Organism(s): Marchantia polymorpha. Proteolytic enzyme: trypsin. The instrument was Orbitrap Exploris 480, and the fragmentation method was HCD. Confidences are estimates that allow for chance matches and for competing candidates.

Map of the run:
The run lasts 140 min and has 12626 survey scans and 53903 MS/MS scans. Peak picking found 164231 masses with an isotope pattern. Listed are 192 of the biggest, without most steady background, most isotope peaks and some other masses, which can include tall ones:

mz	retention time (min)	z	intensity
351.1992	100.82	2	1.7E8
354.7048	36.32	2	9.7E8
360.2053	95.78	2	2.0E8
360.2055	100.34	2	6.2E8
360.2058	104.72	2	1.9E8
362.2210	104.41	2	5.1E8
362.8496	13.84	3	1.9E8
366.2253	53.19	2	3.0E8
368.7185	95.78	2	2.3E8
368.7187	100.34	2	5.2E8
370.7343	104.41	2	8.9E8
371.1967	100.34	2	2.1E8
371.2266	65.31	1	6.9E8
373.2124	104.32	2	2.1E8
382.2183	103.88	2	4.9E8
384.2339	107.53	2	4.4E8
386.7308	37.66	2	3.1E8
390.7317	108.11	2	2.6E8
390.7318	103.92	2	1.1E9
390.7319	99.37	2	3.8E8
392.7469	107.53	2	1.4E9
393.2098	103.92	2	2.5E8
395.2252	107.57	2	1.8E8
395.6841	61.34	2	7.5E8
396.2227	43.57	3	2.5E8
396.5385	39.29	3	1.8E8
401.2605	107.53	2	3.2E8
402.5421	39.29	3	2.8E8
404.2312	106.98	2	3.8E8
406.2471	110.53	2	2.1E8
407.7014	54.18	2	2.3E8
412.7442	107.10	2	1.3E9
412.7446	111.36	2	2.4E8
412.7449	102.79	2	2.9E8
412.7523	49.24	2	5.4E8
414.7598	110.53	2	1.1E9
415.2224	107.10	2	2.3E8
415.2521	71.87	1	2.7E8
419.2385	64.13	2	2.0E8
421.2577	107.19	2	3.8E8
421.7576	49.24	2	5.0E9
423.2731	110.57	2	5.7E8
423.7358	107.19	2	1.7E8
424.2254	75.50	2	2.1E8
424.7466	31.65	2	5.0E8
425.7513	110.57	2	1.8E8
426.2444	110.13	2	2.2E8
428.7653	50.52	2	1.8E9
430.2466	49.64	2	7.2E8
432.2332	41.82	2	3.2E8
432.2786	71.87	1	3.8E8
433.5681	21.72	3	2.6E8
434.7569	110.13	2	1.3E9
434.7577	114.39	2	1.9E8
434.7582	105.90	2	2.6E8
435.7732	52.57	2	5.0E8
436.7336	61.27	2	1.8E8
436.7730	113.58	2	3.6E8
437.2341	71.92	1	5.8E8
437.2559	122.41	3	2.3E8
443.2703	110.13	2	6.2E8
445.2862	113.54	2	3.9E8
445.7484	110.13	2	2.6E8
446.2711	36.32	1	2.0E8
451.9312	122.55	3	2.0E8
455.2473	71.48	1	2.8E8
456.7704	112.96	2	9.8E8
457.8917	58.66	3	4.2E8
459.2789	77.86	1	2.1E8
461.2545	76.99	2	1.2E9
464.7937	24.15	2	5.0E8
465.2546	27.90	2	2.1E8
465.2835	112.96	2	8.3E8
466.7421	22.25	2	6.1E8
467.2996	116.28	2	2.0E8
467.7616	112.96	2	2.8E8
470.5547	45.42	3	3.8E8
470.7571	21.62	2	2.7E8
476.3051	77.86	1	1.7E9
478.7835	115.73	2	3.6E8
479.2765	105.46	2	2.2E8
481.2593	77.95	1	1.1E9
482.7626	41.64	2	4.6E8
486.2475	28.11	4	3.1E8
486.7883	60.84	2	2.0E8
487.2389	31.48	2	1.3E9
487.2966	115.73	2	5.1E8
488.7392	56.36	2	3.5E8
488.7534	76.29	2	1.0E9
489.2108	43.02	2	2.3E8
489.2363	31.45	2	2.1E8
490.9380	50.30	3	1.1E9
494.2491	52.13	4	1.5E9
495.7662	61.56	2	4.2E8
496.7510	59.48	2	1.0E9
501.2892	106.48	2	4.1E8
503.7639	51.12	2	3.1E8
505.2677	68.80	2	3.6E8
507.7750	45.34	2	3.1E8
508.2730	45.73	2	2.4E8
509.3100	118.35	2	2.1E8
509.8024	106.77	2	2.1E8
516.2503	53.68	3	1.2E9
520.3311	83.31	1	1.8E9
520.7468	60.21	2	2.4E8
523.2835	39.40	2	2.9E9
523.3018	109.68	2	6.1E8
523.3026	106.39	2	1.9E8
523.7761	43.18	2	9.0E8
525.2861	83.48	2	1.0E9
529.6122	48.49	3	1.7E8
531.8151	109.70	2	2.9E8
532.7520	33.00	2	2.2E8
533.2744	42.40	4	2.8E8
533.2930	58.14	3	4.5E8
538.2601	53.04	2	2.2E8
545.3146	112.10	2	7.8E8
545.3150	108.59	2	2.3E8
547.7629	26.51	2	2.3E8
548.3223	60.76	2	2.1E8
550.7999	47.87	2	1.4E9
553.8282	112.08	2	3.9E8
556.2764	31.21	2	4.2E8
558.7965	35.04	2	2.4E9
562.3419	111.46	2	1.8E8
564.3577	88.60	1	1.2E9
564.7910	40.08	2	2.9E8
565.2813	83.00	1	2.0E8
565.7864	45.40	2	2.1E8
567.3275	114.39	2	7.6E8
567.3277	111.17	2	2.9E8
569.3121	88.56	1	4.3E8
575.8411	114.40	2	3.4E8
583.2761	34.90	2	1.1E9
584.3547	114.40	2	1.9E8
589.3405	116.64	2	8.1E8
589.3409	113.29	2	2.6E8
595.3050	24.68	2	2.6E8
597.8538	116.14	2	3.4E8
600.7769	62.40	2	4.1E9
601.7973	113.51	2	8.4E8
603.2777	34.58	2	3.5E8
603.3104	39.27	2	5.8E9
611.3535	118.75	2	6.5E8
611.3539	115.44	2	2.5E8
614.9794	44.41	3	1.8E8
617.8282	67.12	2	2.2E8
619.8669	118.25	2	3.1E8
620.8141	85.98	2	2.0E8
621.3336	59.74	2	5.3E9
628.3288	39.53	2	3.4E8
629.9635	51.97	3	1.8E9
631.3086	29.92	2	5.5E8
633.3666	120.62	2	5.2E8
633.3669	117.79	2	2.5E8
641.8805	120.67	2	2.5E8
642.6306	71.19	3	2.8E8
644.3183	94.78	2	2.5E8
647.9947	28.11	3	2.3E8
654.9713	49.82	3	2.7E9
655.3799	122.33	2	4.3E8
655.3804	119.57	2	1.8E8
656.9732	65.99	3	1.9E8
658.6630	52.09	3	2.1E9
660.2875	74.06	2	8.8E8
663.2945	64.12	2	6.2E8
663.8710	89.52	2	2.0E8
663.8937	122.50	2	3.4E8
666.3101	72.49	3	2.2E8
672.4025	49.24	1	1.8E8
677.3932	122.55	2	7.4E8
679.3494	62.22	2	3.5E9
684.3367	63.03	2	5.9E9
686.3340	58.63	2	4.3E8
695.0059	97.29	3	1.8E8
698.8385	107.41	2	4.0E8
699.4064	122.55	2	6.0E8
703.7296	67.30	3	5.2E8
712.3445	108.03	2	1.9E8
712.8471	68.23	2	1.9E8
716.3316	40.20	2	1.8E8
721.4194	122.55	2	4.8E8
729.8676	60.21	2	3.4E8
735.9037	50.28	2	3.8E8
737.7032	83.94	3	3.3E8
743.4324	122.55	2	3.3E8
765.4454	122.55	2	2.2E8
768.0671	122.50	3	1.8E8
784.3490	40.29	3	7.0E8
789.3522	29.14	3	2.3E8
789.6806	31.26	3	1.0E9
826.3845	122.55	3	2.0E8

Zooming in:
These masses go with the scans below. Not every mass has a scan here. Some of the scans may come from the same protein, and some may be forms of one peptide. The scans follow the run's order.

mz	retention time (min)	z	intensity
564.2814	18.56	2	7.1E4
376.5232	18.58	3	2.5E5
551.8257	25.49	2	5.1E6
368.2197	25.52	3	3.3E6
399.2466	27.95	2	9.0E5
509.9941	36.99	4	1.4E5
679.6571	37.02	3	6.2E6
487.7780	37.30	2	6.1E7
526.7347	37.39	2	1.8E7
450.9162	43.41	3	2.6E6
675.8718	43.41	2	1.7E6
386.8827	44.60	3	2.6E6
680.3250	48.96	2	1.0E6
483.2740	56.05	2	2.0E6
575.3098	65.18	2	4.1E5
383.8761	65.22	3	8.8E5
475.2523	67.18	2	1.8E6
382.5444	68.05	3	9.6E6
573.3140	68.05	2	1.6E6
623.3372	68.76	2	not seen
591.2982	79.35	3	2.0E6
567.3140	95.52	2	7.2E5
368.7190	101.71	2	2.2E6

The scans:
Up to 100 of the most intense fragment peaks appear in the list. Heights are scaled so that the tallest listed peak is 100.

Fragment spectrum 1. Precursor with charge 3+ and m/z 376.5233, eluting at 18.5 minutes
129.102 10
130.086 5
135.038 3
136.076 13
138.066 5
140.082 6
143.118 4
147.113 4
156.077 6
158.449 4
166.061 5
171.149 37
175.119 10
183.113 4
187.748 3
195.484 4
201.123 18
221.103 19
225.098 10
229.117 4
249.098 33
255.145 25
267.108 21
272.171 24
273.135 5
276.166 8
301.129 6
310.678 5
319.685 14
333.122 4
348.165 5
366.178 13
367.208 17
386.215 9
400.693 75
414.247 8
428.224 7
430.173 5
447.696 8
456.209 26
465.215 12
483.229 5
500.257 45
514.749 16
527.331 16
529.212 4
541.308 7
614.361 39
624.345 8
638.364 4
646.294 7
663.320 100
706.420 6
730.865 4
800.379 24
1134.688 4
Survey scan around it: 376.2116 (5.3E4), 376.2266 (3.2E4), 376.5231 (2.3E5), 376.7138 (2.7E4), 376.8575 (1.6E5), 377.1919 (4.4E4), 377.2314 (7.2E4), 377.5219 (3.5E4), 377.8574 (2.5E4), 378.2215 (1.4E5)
Assignment: VVEHYNNPR, 99%
Marked peaks:
136.076 imm(Y)
171.149 a_2
175.119 y_1
201.123 internal VE-CO
229.117 internal VE
249.098 internal EH-H2O
255.145 y_2-NH3
267.108 internal EH
272.171 y_2
273.135 internal HY-CO
301.129 internal HY
348.165 internal VEH-H2O
366.178 internal VEH
386.215 y_3
400.693 y_6++
430.173 internal EHY
456.209 y_7-H2O++
465.215 y_7++
483.229 y_4-NH3
500.257 y_4
514.749 y_8++
529.212 internal HYNN
646.294 y_5-NH3
663.320 y_5
800.379 y_6

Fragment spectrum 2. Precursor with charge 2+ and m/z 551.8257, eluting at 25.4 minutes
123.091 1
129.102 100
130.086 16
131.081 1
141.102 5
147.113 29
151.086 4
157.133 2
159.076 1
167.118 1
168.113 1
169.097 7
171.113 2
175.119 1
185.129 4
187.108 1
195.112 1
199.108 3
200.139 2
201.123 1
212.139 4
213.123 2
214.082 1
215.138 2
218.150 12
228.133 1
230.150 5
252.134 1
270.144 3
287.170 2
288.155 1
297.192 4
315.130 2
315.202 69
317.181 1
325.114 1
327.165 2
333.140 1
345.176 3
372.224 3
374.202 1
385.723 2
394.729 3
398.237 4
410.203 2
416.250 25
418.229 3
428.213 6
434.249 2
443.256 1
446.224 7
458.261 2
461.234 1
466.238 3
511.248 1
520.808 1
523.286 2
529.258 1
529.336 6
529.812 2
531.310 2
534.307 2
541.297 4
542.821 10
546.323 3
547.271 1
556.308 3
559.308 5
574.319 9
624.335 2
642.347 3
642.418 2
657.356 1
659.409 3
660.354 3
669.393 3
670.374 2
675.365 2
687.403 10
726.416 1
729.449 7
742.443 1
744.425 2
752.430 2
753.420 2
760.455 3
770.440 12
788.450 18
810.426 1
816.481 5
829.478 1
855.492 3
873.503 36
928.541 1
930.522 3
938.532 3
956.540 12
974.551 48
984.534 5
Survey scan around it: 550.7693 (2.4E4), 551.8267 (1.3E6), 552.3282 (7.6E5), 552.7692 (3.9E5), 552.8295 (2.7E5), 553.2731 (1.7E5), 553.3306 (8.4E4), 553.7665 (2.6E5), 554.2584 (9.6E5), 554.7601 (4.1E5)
Assignment: KTGSSLITPAK, 99%
Marked peaks:
129.102 y_1-H2O
130.086 y_1-NH3
131.081 internal TG-CO
141.102 internal PA-CO
147.113 y_1
159.076 internal TG
169.097 internal PA
171.113 internal TP-CO
199.108 internal TP
200.139 y_2-H2O
201.123 y_2-NH3
212.139 b_2-H2O
213.123 b_2-NH3
215.138 internal IT
218.150 y_2
230.150 b_2
270.144 b_3-NH3
287.170 b_3
288.155 internal SSL
297.192 y_3-H2O
315.202 y_3
333.140 internal TGSS
345.176 internal GSSL
374.202 b_4
385.723 b_8-H2O++
394.729 b_8++
398.237 y_4-H2O
416.250 y_4
434.249 b_9-H2O++
443.256 b_9++
461.234 b_5
529.336 y_5
542.821 prec-H2O++
546.323 a_6
556.308 b_6-H2O
574.319 b_6
642.418 y_6
659.409 a_7
669.393 b_7-H2O
670.374 b_7-NH3
687.403 b_7
729.449 y_7
760.455 a_8
770.440 b_8-H2O
788.450 b_8
816.481 y_8
855.492 y_9-H2O
873.503 y_9
928.541 a_10
938.532 b_10-H2O
956.540 b_10
974.551 y_10

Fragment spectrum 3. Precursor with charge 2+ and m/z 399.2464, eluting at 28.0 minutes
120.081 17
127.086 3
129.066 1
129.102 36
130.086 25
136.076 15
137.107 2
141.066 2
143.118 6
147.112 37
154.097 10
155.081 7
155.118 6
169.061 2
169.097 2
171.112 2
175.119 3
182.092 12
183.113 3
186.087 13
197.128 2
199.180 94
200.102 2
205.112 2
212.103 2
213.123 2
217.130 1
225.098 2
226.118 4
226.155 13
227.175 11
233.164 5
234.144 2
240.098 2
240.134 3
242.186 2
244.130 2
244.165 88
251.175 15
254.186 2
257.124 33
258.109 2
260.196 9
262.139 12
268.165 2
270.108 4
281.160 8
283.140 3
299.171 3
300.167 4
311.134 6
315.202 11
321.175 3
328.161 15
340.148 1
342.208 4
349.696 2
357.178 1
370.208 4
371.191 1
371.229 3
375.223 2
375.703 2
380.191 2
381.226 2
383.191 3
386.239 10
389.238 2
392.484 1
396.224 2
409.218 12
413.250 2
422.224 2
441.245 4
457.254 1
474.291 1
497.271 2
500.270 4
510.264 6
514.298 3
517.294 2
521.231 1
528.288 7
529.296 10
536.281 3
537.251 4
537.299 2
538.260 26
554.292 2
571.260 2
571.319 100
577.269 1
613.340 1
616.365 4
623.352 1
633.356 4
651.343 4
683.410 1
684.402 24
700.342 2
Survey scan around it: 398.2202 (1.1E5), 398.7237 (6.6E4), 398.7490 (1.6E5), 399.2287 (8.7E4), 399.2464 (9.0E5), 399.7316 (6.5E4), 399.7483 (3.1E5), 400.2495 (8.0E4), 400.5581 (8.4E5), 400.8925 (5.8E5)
Assignment: LIGQAAPK, 99%
Marked peaks:
129.102 y_1-H2O
130.086 y_1-NH3
143.118 internal IG-CO
147.112 y_1
169.097 internal AP
171.112 internal IG
186.087 internal GQ
199.180 a_2
200.102 internal QA
226.155 y_2-H2O
227.175 b_2
240.134 internal AAP
244.165 y_2
257.124 internal GQA
299.171 internal IGQ
315.202 y_3
328.161 internal GQAA
370.208 internal IGQA
386.239 y_4
497.271 y_5-NH3
514.298 y_5
537.299 b_6-NH3
554.292 y_6-NH3
571.319 y_6
684.402 y_7

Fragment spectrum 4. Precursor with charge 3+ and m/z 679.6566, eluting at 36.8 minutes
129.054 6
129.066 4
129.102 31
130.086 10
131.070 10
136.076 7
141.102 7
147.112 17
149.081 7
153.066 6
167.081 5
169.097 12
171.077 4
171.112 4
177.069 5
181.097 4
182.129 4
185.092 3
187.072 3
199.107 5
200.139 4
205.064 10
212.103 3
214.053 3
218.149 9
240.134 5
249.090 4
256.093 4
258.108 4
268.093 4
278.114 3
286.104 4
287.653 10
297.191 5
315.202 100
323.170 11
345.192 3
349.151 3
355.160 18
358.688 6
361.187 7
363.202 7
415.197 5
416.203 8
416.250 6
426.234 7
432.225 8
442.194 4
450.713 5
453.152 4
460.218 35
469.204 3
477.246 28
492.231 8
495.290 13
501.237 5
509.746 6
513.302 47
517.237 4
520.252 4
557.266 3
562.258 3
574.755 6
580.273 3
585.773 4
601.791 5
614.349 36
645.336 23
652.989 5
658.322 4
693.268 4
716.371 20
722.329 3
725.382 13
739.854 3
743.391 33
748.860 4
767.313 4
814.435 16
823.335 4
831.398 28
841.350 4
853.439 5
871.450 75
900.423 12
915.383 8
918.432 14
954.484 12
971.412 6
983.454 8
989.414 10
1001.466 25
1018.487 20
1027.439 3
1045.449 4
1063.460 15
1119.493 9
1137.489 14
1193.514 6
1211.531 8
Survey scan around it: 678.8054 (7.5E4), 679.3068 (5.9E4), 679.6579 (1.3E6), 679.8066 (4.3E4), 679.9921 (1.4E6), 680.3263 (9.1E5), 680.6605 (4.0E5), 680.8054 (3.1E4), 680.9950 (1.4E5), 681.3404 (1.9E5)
Assignment: KAYNPAADSTM(+15.99)GAETPTPAK, 99%
Marked peaks:
129.066 internal GA
129.102 y_1-H2O
130.086 y_1-NH3
136.076 imm(Y)
141.102 internal PA-CO
147.112 y_1
169.097 internal PA
171.112 internal TP-CO
177.069 internal M(+15.99)G-CO
181.097 internal TP-H2O
182.129 b_2-H2O
187.072 internal AD
199.107 internal TP
200.139 b_2
205.064 internal M(+15.99)G
212.103 internal NP
218.149 y_2
240.134 internal PAA
249.090 internal TM(+15.99)
258.108 internal AAD
278.114 internal YN
287.653 b_5++
297.191 y_3-H2O
315.202 y_3
323.170 b_6++
345.192 b_3-H2O
349.151 internal AYN
355.160 internal PAAD
358.688 b_7++
363.202 b_3
416.203 b_8++
416.250 y_4
442.194 internal PAADS
450.713 b_9-H2O++
460.218 b_4-NH3
477.246 b_4
495.290 y_5-H2O
501.237 b_10-H2O++
509.746 y_10++
513.302 y_5
557.266 b_5-NH3
574.755 b_11-H2O++
614.349 y_6
645.336 b_6
658.322 prec-CH4SO+++
716.371 b_7
725.382 y_7-H2O
743.391 y_7
814.435 y_8
831.398 b_8
853.439 y_9-H2O
871.450 y_9
900.423 b_9-H2O
918.432 b_9
954.484 y_10-CH4SO
1001.466 b_10-H2O
1018.487 y_10

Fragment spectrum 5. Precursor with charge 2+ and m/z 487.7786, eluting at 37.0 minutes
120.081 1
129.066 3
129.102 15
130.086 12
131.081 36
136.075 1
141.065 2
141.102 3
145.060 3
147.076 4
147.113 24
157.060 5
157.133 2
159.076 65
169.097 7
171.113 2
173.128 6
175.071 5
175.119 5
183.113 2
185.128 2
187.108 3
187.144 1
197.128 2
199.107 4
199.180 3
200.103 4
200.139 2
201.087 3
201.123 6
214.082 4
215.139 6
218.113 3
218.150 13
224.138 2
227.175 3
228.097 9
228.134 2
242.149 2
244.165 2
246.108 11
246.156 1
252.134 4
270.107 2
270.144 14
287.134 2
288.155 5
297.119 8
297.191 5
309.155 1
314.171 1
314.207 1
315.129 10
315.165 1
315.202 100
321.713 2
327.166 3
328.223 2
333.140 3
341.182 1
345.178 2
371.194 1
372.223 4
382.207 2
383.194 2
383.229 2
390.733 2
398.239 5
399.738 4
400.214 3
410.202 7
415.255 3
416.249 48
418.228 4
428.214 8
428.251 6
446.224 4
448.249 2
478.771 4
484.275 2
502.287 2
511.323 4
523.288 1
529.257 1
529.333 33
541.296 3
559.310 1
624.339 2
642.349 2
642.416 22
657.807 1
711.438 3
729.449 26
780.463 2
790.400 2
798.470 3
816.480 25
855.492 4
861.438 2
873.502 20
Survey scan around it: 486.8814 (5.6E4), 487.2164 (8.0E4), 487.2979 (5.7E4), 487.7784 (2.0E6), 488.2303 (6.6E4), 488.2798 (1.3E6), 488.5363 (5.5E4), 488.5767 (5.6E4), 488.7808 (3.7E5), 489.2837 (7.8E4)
Against scan 2, the neutral mass is about 128.09 Da lighter. The peaks in common include scan 2's y_2, y_3, y_4, y_5, y_6, y_7, y_8 and y_9. Moved by the same mass: scan 2's b_3 to 159.076 (b_2 here), b_4 to 246.108 (b_3 here), b_5 to 333.140 (b_4 here), b_6 to 446.224 (b_5 here), b_7 to 559.310 (b_6 here).
Assignment: TGSSLITPAK, 99%
Marked peaks:
129.102 y_1-H2O
130.086 y_1-NH3
131.081 a_2
141.065 b_2-H2O
141.102 internal PA-CO
145.060 internal GS
147.076 internal SS-CO
147.113 y_1
157.060 internal SS-H2O
159.076 b_2
169.097 internal PA
171.113 internal TP-CO
175.071 internal SS
187.144 internal IT-CO
197.128 internal IT-H2O
199.107 internal TP
199.180 internal LI-CO
200.139 y_2-H2O
201.123 y_2-NH3
215.139 internal IT
218.113 a_3
218.150 y_2
227.175 internal LI
228.097 b_3-H2O
246.108 b_3
252.134 internal TPA-H2O
270.144 internal TPA
288.155 internal SSL
297.191 y_3-H2O
314.207 internal SLI
315.129 b_4-H2O
315.202 y_3
321.713 y_6++
328.223 internal LIT
333.140 b_4
345.178 internal GSSL
383.229 internal ITPA
398.239 y_4-H2O
399.738 y_8-H2O++
415.255 internal SLIT
416.249 y_4
418.228 a_5
428.214 b_5-H2O
428.251 y_9-H2O++
446.224 b_5
478.771 prec-H2O++
511.323 y_5-H2O
529.333 y_5
541.296 b_6-H2O
559.310 b_6
642.349 b_7-H2O
642.416 y_6
711.438 y_7-H2O
729.449 y_7
798.470 y_8-H2O
816.480 y_8
855.492 y_9-H2O
873.502 y_9

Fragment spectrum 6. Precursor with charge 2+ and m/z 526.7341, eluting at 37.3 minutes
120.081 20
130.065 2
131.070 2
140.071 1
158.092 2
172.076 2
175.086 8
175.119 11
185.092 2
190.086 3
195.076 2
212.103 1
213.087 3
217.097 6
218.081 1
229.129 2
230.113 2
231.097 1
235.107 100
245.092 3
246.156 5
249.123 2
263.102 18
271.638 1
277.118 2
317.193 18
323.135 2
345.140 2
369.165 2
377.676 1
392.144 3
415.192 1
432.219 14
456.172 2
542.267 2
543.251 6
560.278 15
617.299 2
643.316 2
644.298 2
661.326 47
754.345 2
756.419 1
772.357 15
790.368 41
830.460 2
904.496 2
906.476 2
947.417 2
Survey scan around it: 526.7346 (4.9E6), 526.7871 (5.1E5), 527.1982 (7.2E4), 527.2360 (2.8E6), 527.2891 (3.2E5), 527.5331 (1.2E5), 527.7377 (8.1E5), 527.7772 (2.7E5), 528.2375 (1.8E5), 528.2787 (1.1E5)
Assignment: DFETQDAAR, 99%
Marked peaks:
120.081 imm(F)
158.092 y_1-NH3
175.119 y_1
212.103 internal TQ-H2O
213.087 internal ET-H2O
229.129 y_2-NH3
230.113 internal TQ
231.097 internal ET
235.107 a_2
245.092 b_2-H2O
246.156 y_2
249.123 internal FE-CO
263.102 b_2
271.638 y_5-H2O++
277.118 internal FE
317.193 y_3
345.140 internal TQD
392.144 b_3
415.192 y_4-NH3
432.219 y_4
542.267 y_5-H2O
543.251 y_5-NH3
560.278 y_5
643.316 y_6-H2O
644.298 y_6-NH3
661.326 y_6
772.357 y_7-H2O
790.368 y_7

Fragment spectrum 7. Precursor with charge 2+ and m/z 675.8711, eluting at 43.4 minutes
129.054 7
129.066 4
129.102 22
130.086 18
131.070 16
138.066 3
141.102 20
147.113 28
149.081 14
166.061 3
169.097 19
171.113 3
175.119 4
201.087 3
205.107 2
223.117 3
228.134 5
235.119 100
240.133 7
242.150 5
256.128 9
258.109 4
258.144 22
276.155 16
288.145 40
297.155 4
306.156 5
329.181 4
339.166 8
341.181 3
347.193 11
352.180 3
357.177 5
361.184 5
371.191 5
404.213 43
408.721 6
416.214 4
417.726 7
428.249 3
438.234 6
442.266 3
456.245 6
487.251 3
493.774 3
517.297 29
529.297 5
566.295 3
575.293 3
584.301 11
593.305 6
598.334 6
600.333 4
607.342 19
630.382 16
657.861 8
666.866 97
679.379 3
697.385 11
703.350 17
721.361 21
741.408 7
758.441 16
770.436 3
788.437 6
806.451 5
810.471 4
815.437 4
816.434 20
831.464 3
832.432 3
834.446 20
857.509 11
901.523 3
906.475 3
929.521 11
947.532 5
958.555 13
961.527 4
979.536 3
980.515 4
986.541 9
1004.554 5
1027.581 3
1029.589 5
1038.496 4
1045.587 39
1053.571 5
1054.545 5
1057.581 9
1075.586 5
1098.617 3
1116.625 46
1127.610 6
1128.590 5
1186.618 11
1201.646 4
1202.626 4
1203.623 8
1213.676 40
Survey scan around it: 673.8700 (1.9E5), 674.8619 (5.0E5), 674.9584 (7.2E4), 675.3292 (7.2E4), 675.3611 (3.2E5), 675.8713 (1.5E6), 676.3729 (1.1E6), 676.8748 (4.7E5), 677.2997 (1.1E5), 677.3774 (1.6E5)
Assignment: HPASTVQILGAEK, 99%
Marked peaks:
129.066 internal GA
129.102 y_1-H2O
130.086 y_1-NH3
141.102 internal PA-CO
147.113 y_1
169.097 internal PA
171.113 internal LG
201.087 internal AE
228.134 internal VQ
235.119 b_2
242.150 internal QI
256.128 internal PAS
258.109 internal GAE
258.144 y_2-H2O
276.155 y_2
288.145 b_3-H2O
297.155 b_6++
306.156 b_3
329.181 y_3-H2O
347.193 y_3
352.180 b_7-H2O++
357.177 internal PAST
361.184 b_7++
371.191 internal LGAE
404.213 y_4
408.721 b_8-H2O++
416.214 internal STVQ
417.726 b_8++
442.266 internal TVQI
456.245 internal PASTV
493.774 b_10-H2O++
517.297 y_5
529.297 b_11-H2O++
575.293 b_6-H2O
584.301 internal PASTVQ
593.305 b_6
598.334 y_12-H2O++
607.342 y_12++
630.382 y_6
666.866 prec-H2O++
703.350 b_7-H2O
721.361 b_7
741.408 y_7-NH3
758.441 y_7
806.451 a_8
816.434 b_8-H2O
834.446 b_8
857.509 y_8
929.521 b_9-H2O
947.532 b_9
958.555 y_9
986.541 b_10-H2O
1004.554 b_10
1027.581 y_10-H2O
1045.587 y_10
1057.581 b_11-H2O
1075.586 b_11
1098.617 y_11-H2O
1116.625 y_11
1186.618 b_12-H2O
1213.676 y_12

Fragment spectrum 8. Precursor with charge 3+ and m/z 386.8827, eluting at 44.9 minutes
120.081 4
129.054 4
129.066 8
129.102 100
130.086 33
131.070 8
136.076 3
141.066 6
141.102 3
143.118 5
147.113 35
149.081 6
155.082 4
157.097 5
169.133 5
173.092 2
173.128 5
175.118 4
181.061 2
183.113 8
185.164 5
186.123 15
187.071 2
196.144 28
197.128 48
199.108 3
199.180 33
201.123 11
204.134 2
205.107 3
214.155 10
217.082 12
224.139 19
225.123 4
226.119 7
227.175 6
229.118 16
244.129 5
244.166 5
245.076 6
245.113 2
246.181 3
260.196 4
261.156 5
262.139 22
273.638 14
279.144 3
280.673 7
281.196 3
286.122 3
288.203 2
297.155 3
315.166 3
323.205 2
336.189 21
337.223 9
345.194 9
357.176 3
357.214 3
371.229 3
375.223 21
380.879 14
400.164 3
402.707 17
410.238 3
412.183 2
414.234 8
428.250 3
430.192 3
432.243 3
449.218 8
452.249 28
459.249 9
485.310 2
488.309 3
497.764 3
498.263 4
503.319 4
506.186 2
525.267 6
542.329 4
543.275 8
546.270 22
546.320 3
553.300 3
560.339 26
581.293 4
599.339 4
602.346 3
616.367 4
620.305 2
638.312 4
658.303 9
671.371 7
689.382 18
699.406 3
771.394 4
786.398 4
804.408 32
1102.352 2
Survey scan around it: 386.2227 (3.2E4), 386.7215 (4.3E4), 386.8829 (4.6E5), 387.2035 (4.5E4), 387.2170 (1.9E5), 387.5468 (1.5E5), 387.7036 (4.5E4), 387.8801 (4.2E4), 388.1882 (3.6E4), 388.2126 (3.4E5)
Assignment: QLLDEGKLDK, 99%
Marked peaks:
129.102 y_1-H2O
130.086 y_1-NH3
147.113 y_1
186.123 internal GK
187.071 internal EG
199.180 internal LL-CO
201.123 internal LD-CO
214.155 a_2
217.082 internal DE-CO
224.139 b_2-H2O
225.123 b_2-NH3
227.175 internal LL
229.118 internal LD
244.129 y_2-H2O
245.076 internal DE
245.113 y_2-NH3
262.139 y_2
280.673 y_5++
297.155 internal EGK-H2O
315.166 internal EGK
336.189 y_6-H2O++
337.223 b_3-H2O
345.194 y_6++
357.214 y_3-H2O
375.223 y_3
380.879 prec-H2O+++
402.707 y_7++
414.234 internal GKLD
428.250 internal EGKL
430.192 internal DEGK
452.249 b_4-H2O
459.249 y_8++
485.310 y_4-H2O
497.764 b_9-H2O++
503.319 y_4
542.329 y_5-H2O
560.339 y_5
581.293 b_5-H2O
638.312 b_6-H2O
671.371 y_6-H2O
689.382 y_6
786.398 y_7-H2O
804.408 y_7

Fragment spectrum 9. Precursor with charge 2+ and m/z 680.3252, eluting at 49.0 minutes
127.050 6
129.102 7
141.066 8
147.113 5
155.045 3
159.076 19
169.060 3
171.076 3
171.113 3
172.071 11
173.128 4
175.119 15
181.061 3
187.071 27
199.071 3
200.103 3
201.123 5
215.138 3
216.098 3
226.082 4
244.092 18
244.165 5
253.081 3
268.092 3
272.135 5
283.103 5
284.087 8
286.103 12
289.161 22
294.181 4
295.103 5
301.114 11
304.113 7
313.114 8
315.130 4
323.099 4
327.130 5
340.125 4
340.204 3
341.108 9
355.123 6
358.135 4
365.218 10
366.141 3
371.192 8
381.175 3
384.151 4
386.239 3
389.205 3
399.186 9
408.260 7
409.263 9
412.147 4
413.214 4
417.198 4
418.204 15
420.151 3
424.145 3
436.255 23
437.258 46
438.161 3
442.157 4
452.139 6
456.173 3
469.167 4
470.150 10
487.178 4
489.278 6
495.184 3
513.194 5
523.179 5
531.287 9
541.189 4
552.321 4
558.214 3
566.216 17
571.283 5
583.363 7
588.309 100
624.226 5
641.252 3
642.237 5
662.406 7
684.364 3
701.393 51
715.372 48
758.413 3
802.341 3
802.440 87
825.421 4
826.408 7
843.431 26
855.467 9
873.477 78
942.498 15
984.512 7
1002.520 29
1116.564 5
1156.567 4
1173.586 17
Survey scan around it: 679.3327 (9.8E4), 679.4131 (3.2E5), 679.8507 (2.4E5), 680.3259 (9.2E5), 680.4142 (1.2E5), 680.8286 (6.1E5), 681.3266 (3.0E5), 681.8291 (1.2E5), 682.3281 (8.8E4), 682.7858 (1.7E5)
Assignment: GEGNEATIGLENR, 99%
Marked peaks:
159.076 a_2
169.060 b_2-H2O
171.113 internal IG
172.071 internal GN
175.119 y_1
187.071 b_2
215.138 internal TI
216.098 a_3
226.082 b_3-H2O
244.092 b_3
272.135 y_2-NH3
283.103 internal EGN-H2O
289.161 y_2
301.114 internal EGN
315.130 internal NEA
340.125 b_4-H2O
341.108 b_4-NH3
358.135 b_4
418.204 y_3
469.167 b_5-H2O
470.150 b_5-NH3
487.178 b_5
531.287 y_4
541.189 b_6-NH3
558.214 b_6
571.283 y_5-NH3
588.309 y_5
641.252 b_7-H2O
642.237 b_7-NH3
684.364 y_6-NH3
701.393 y_6
802.440 y_7
855.467 y_8-H2O
873.477 y_8
984.512 y_9-H2O
1002.520 y_9
1116.564 y_10
1156.567 y_11-NH3
1173.586 y_11

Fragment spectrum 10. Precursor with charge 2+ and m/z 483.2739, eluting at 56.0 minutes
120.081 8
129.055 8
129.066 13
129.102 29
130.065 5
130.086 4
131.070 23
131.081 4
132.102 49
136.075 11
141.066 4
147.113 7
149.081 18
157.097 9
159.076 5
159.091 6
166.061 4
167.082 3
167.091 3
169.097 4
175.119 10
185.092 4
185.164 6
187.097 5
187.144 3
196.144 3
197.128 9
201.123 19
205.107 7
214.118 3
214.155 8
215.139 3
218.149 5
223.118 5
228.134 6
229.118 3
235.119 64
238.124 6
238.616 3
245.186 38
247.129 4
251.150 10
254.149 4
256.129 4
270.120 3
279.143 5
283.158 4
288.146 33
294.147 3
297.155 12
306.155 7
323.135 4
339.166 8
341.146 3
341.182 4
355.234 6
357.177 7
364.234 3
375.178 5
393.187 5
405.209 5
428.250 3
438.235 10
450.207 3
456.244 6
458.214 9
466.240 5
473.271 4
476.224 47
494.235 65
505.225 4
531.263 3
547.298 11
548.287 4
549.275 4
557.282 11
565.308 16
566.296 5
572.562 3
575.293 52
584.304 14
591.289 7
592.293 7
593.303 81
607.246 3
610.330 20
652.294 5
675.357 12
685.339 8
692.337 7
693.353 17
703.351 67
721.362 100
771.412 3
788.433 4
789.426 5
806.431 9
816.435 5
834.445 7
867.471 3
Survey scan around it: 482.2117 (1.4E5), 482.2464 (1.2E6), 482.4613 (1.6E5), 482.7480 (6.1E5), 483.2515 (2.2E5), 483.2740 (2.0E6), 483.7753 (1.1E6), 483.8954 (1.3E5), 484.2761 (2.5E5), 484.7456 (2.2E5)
Compared with scan 7, the neutral mass is about 385.19 Da lighter. Shared peaks include scan 7's b_2, b_3, b_6, b_6++, b_7 and b_8. Shifted by that mass: scan 7's y_5 to 132.102 (y_1 here), y_6 to 245.186 (y_2 here).
Assignment: HPASTVQIL, 99%
Marked peaks:
131.081 internal AS-CO
132.102 y_1
141.066 internal AS-H2O
159.076 internal AS
169.097 internal PA
201.123 internal TV
228.134 internal VQ
235.119 b_2
238.616 b_5-H2O++
245.186 y_2
256.129 internal PAS
288.146 b_3-H2O
297.155 b_6++
306.155 b_3
355.234 y_3-H2O
357.177 internal PAST
375.178 b_4-H2O
393.187 b_4
456.244 internal PASTV
466.240 a_5
476.224 b_5-H2O
494.235 b_5
565.308 a_6
575.293 b_6-H2O
584.304 internal PASTVQ
593.303 b_6
703.351 b_7-H2O
721.362 b_7
816.435 b_8-H2O
834.445 b_8

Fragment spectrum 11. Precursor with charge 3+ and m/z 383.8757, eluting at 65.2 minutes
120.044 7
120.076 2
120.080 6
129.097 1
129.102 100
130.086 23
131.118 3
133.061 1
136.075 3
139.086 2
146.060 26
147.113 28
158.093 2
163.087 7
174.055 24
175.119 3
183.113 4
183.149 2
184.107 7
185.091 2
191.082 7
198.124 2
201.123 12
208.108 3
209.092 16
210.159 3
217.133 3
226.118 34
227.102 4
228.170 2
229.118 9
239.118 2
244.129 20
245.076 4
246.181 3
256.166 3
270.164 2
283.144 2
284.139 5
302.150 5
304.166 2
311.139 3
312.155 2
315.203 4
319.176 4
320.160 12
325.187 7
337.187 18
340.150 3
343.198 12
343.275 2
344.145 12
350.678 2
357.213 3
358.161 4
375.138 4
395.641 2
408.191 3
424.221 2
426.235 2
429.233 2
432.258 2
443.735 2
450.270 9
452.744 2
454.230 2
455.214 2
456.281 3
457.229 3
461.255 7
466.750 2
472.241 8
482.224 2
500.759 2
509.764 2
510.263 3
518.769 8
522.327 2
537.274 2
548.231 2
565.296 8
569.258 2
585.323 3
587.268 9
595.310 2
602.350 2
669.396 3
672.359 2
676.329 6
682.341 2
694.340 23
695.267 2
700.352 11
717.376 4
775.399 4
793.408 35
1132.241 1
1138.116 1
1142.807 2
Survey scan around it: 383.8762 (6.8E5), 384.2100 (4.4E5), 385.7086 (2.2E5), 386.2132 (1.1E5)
Assignment: LDKVEDLW(+3.99)K, 90%
Marked peaks:
129.102 y_1-H2O
130.086 y_1-NH3
147.113 y_1
201.123 a_2
229.118 b_2
319.176 y_2-H2O
320.160 y_2-NH3
337.187 y_2
340.150 internal EDL-H2O
343.198 internal DKV
344.145 internal VED
350.678 b_6++
357.213 b_3
358.161 internal EDL
432.258 y_3-H2O
450.270 y_3
452.744 y_7-NH3++
456.281 b_4
457.229 internal VEDL
461.255 y_7++
472.241 internal DKVE
509.764 y_8-H2O++
518.769 y_8++
548.231 internal EDLW(+3.99)
565.296 y_4
585.323 b_5
672.359 a_6
676.329 y_5-H2O
682.341 b_6-H2O
694.340 y_5
700.352 b_6
775.399 y_6-H2O
793.408 y_6

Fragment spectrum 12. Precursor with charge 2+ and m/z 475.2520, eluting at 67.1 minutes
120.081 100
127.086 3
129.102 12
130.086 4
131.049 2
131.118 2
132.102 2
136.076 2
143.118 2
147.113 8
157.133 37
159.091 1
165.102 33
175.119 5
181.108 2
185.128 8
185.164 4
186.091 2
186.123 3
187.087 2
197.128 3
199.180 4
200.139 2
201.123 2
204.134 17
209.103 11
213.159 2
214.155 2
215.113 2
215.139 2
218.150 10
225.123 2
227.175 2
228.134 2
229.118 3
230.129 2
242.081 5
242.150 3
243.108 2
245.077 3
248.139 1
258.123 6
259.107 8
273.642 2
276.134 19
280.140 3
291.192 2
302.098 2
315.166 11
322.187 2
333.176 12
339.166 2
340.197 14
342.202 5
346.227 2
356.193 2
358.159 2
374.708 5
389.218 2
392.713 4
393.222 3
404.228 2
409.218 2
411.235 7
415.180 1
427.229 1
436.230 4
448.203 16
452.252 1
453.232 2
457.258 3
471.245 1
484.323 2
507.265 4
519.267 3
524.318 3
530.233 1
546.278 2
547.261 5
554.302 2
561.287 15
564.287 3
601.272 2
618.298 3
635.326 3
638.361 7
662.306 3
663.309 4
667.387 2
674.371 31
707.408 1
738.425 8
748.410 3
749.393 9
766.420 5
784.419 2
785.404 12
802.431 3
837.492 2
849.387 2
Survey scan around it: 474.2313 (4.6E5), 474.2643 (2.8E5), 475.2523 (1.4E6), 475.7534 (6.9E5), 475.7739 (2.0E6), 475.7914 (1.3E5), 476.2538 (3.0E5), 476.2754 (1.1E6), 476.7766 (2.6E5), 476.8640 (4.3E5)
Assignment: FQLLDEGK, 99%
Marked peaks:
120.081 imm(F)
129.102 y_1-H2O
130.086 y_1-NH3
147.113 y_1
186.123 y_2-H2O
199.180 internal LL-CO
201.123 internal LD-CO
204.134 y_2
214.155 internal QL-CO
227.175 internal LL
229.118 internal LD
242.150 internal QL
245.077 internal DE
248.139 a_2
258.123 b_2-H2O
259.107 b_2-NH3
276.134 b_2
302.098 internal DEG
315.166 y_3-H2O
333.176 y_3
342.202 internal LLD
358.159 internal LDE
389.218 b_3
392.713 y_7-H2O++
415.180 internal LDEG
448.203 y_4
471.245 internal LLDE
561.287 y_5
674.371 y_6
784.419 y_7-H2O
785.404 y_7-NH3
802.431 y_7

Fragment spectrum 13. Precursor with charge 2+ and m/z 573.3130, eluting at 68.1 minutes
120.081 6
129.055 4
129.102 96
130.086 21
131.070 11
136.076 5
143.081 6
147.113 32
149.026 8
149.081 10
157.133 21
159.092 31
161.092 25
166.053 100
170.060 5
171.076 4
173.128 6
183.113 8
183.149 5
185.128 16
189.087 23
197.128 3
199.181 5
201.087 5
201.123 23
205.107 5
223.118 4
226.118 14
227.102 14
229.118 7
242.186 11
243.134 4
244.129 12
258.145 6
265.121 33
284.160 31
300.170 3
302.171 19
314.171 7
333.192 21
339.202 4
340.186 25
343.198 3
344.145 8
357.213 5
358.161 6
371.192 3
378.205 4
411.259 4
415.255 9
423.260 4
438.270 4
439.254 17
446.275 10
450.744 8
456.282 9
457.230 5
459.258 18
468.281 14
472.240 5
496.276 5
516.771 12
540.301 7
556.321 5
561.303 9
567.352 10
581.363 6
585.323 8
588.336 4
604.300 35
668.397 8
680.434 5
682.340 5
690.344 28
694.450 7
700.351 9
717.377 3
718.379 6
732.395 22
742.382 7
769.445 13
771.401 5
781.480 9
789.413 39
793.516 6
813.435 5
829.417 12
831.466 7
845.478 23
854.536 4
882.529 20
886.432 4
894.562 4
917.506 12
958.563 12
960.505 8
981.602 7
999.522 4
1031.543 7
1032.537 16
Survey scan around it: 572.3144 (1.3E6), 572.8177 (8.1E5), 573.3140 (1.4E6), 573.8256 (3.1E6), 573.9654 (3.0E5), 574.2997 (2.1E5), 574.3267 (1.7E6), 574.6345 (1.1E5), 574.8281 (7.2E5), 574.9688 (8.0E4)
Against scan 11, this peptide measures about 3.99 Da lighter. Recurring here: that scan's b_2, b_3, b_4, b_5, b_6 and y_1. Shifted by that mass: that scan's y_2 to 333.192, y_3 to 446.275, y_4 to 561.303, y_5 to 690.344, y_6 to 789.413.
Assignment: LDKVEDLWK, 99%
Marked peaks:
129.102 y_1-H2O
130.086 y_1-NH3
147.113 y_1
159.092 imm(W)
201.123 a_2
229.118 b_2
284.160 b_5-H2O++
333.192 y_2
339.202 b_3-H2O
340.186 b_3-NH3
343.198 internal DKV
344.145 internal VED
357.213 b_3
358.161 internal EDL
438.270 b_4-H2O
439.254 b_4-NH3
446.275 y_3
450.744 y_7-NH3++
456.282 b_4
457.230 internal VEDL
459.258 y_7++
472.240 internal DKVE
516.771 y_8++
561.303 y_4
585.323 b_5
682.340 b_6-H2O
690.344 y_5
700.351 b_6
771.401 y_6-H2O
789.413 y_6
813.435 b_7
917.506 y_7
999.522 b_8
1032.537 y_8
Likely also present: TSILKPEIVM(+15.99), 2+, precursor 573.83. Ions: y_1 166.053, b_2 189.087, y_2 265.121, b_3 302.171, y_3 378.205, b_4 415.255, y_5 604.300, y_6 732.395, b_7 769.445, y_7 845.478, b_8 882.529, y_8 958.563, b_9 981.602

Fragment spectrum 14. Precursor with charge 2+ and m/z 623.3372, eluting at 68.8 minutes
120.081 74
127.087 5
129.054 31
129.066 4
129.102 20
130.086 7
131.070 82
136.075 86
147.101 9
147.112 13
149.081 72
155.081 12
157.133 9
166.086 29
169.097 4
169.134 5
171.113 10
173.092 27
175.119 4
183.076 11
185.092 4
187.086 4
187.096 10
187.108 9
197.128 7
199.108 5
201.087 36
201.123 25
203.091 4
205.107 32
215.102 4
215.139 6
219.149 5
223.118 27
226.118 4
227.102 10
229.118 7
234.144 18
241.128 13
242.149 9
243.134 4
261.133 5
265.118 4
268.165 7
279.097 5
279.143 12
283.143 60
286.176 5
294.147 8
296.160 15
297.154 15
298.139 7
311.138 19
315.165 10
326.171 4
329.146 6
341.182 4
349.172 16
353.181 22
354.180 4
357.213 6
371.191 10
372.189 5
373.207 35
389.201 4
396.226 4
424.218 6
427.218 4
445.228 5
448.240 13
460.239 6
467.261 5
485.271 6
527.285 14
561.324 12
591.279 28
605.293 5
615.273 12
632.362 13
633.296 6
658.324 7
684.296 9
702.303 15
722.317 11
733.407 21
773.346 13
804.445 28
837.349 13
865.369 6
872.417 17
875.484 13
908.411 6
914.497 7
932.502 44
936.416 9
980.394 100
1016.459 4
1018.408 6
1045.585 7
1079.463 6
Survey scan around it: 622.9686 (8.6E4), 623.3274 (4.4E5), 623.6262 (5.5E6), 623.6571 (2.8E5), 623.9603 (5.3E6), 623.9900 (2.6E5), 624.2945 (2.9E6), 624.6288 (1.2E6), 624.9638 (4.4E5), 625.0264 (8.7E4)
Assignment: EALGAATALVDSK, 99%
Marked peaks:
129.102 y_1-H2O
130.086 y_1-NH3
147.112 y_1
173.092 a_2
183.076 b_2-H2O
201.087 b_2
234.144 y_2
242.149 internal ALG
286.176 a_3
296.160 b_3-H2O
315.165 internal AATA
349.172 y_3
353.181 b_4-H2O
357.213 internal ATAL
371.191 b_4
424.218 b_5-H2O
448.240 y_4
561.324 y_5
632.362 y_6
733.407 y_7
804.445 y_8
875.484 y_9
914.497 y_10-H2O
932.502 y_10
1045.585 y_11

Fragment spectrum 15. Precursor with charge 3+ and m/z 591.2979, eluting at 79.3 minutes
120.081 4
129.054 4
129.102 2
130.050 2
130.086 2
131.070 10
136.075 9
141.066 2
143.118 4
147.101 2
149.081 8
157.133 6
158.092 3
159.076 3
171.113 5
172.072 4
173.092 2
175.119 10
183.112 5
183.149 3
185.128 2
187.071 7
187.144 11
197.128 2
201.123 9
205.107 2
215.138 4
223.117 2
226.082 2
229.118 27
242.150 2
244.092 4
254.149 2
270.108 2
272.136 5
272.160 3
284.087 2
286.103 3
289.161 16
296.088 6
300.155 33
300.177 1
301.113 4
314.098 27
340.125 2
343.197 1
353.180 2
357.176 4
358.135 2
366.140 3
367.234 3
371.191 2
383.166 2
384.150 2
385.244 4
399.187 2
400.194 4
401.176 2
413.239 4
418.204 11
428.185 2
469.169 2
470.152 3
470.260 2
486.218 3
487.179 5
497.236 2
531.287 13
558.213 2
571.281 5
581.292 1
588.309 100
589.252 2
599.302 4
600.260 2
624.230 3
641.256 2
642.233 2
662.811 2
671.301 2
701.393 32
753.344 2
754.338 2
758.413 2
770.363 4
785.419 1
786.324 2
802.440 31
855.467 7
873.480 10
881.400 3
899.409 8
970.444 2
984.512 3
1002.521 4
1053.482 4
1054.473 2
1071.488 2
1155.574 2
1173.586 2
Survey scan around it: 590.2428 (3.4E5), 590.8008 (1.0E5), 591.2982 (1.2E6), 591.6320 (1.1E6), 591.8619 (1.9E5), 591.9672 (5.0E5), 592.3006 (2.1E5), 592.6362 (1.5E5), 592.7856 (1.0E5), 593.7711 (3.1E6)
Against scan 9, this peptide measures about 412.24 Da heavier. Shared peaks include that scan's y_3, y_4, y_5, y_6, y_7, y_8, y_9 and y_11. Shifted by that mass: that scan's b_2 to 599.302 (b_6 here), b_4 to 770.363 (b_8 here), b_5 to 899.409 (b_9 here), b_6 to 970.444 (b_10 here).
Assignment: LDALGEGNEATIGLENR, 99%
Marked peaks:
143.118 internal LG-CO
157.133 internal AL-CO
158.092 y_1-NH3
159.076 internal DA-CO
171.113 internal LG
172.072 internal GN
173.092 internal AT
175.119 y_1
185.128 internal AL
187.071 internal DA
187.144 internal TI-CO
197.128 internal TI-H2O
201.123 a_2
215.138 internal TI
226.082 internal NE-H2O
229.118 b_2
242.150 internal ALG
244.092 internal NE
272.136 y_2-NH3
272.160 a_3
289.161 y_2
300.155 b_3
301.113 internal EGN
343.197 internal ATIG
357.176 internal LEN
358.135 internal GEGN
371.191 internal ALGE
385.244 a_4
400.194 y_3-H2O
401.176 y_3-NH3
413.239 b_4
418.204 y_3
470.260 b_5
531.287 y_4
571.281 y_5-NH3
581.292 b_6-H2O
588.309 y_5
599.302 b_6
701.393 y_6
753.344 b_8-NH3
770.363 b_8
785.419 y_7-NH3
802.440 y_7
855.467 y_8-H2O
873.480 y_8
881.400 b_9-H2O
899.409 b_9
970.444 b_10
984.512 y_9-H2O
1002.521 y_9
1053.482 b_11-H2O
1054.473 b_11-NH3
1071.488 b_11
1155.574 y_11-H2O
1173.586 y_11

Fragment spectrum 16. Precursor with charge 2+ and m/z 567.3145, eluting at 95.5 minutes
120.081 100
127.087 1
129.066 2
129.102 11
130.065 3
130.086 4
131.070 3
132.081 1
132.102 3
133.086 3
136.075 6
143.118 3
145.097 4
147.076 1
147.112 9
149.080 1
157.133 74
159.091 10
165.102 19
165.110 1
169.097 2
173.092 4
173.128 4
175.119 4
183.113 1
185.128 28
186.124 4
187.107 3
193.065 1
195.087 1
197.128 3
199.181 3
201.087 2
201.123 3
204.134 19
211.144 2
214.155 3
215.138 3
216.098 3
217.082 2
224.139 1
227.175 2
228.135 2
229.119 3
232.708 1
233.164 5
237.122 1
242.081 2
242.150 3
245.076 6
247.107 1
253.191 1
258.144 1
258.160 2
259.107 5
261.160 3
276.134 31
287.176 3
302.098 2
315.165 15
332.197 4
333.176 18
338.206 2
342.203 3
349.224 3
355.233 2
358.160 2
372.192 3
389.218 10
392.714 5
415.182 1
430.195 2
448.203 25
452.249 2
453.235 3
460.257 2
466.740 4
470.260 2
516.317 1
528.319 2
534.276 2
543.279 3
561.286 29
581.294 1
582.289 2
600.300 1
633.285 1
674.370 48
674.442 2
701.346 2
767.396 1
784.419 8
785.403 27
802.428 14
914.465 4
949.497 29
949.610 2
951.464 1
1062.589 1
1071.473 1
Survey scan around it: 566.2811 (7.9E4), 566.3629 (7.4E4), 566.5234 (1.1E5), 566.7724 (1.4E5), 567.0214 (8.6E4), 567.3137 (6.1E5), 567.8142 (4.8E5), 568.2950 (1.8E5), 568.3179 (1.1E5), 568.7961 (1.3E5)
Compared with scan 12, the neutral mass is about 184.12 Da heavier. Shared peaks include that scan's y_1, y_2, y_3, y_4, y_5, y_6 and y_7. Shifted by that mass: that scan's b_2 to 460.257 (b_4 here).
Assignment: ALFQLLDEGK, 99%
Marked peaks:
120.081 imm(F)
129.102 y_1-H2O
130.086 y_1-NH3
147.112 y_1
157.133 a_2
185.128 b_2
186.124 y_2-H2O
187.107 y_2-NH3
199.181 internal LL-CO
201.123 internal LD-CO
204.134 y_2
214.155 internal QL-CO
217.082 internal DE-CO
227.175 internal LL
229.119 internal LD
233.164 internal LF-CO
242.150 internal QL
245.076 internal DE
261.160 internal LF
276.134 internal FQ
302.098 internal DEG
315.165 y_3-H2O
332.197 b_3
333.176 y_3
342.203 internal LLD
355.233 internal QLL
358.160 internal LDE
389.218 internal LFQ
392.714 y_7-H2O++
415.182 internal LDEG
430.195 y_4-H2O
448.203 y_4
460.257 b_4
466.740 y_8-NH3++
470.260 internal QLLD
543.279 y_5-H2O
561.286 y_5
674.370 y_6
784.419 b_7-NH3
785.403 y_7-NH3
802.428 y_7
949.497 y_8
1062.589 y_9

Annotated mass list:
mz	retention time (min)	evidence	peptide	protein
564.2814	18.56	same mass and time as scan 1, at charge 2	VVEHYNNPR	Iron-sulfur cluster assembly protein (A0A176W4R6)
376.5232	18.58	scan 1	VVEHYNNPR	Iron-sulfur cluster assembly protein (A0A176W4R6)
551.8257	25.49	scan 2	KTGSSLITPAK	Nop domain-containing protein (A0A176WKQ4)
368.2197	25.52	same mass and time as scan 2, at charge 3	KTGSSLITPAK	Nop domain-containing protein (A0A176WKQ4)
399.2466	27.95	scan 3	LIGQAAPK	Nop domain-containing protein (A0A176WKQ4)
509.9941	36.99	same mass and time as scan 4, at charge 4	KAYNPAADSTM(+15.99)GAETPTPAK	Nop domain-containing protein (A0A176WKQ4)
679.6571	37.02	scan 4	KAYNPAADSTM(+15.99)GAETPTPAK	Nop domain-containing protein (A0A176WKQ4)
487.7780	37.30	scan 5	TGSSLITPAK	Nop domain-containing protein (A0A176WKQ4)
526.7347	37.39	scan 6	DFETQDAAR	Nop domain-containing protein (A0A176WKQ4)
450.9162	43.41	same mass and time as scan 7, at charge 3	HPASTVQILGAEK	Nop domain-containing protein (A0A176WKQ4)
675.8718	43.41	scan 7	HPASTVQILGAEK	Nop domain-containing protein (A0A176WKQ4)
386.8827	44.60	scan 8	QLLDEGKLDK	Nop domain-containing protein (A0A176WKQ4)
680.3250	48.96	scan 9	GEGNEATIGLENR	Nop domain-containing protein (A0A176WKQ4)
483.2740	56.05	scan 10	HPASTVQIL	Nop domain-containing protein (A0A176WKQ4)
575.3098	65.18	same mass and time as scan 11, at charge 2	LDKVEDLW(+3.99)K	Nop domain-containing protein (A0A176WKQ4)
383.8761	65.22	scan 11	LDKVEDLW(+3.99)K	Nop domain-containing protein (A0A176WKQ4)
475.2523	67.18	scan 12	FQLLDEGK	Nop domain-containing protein (A0A176WKQ4)
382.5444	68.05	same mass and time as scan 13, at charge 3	LDKVEDLWK	Nop domain-containing protein (A0A176WKQ4)
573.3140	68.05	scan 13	LDKVEDLWK	Nop domain-containing protein (A0A176WKQ4)
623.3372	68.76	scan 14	EALGAATALVDSK	Nop domain-containing protein (A0A176WKQ4)
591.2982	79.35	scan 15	LDALGEGNEATIGLENR	Nop domain-containing protein (A0A176WKQ4)
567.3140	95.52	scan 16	ALFQLLDEGK	Nop domain-containing protein (A0A176WKQ4)
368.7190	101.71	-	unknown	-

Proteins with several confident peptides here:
- Scans 2, 3, 4, 5, 6, 7, 8, 9, 10, 11, 12, 13, 14, 15 and 16: 14 peptides of Nop domain-containing protein (AXG93_3105s1200, A0A176WKQ4). These scans cover residues 110-137, 153-165, 407-419, 442-449, 468-484 and 521-550 of its 634 residues.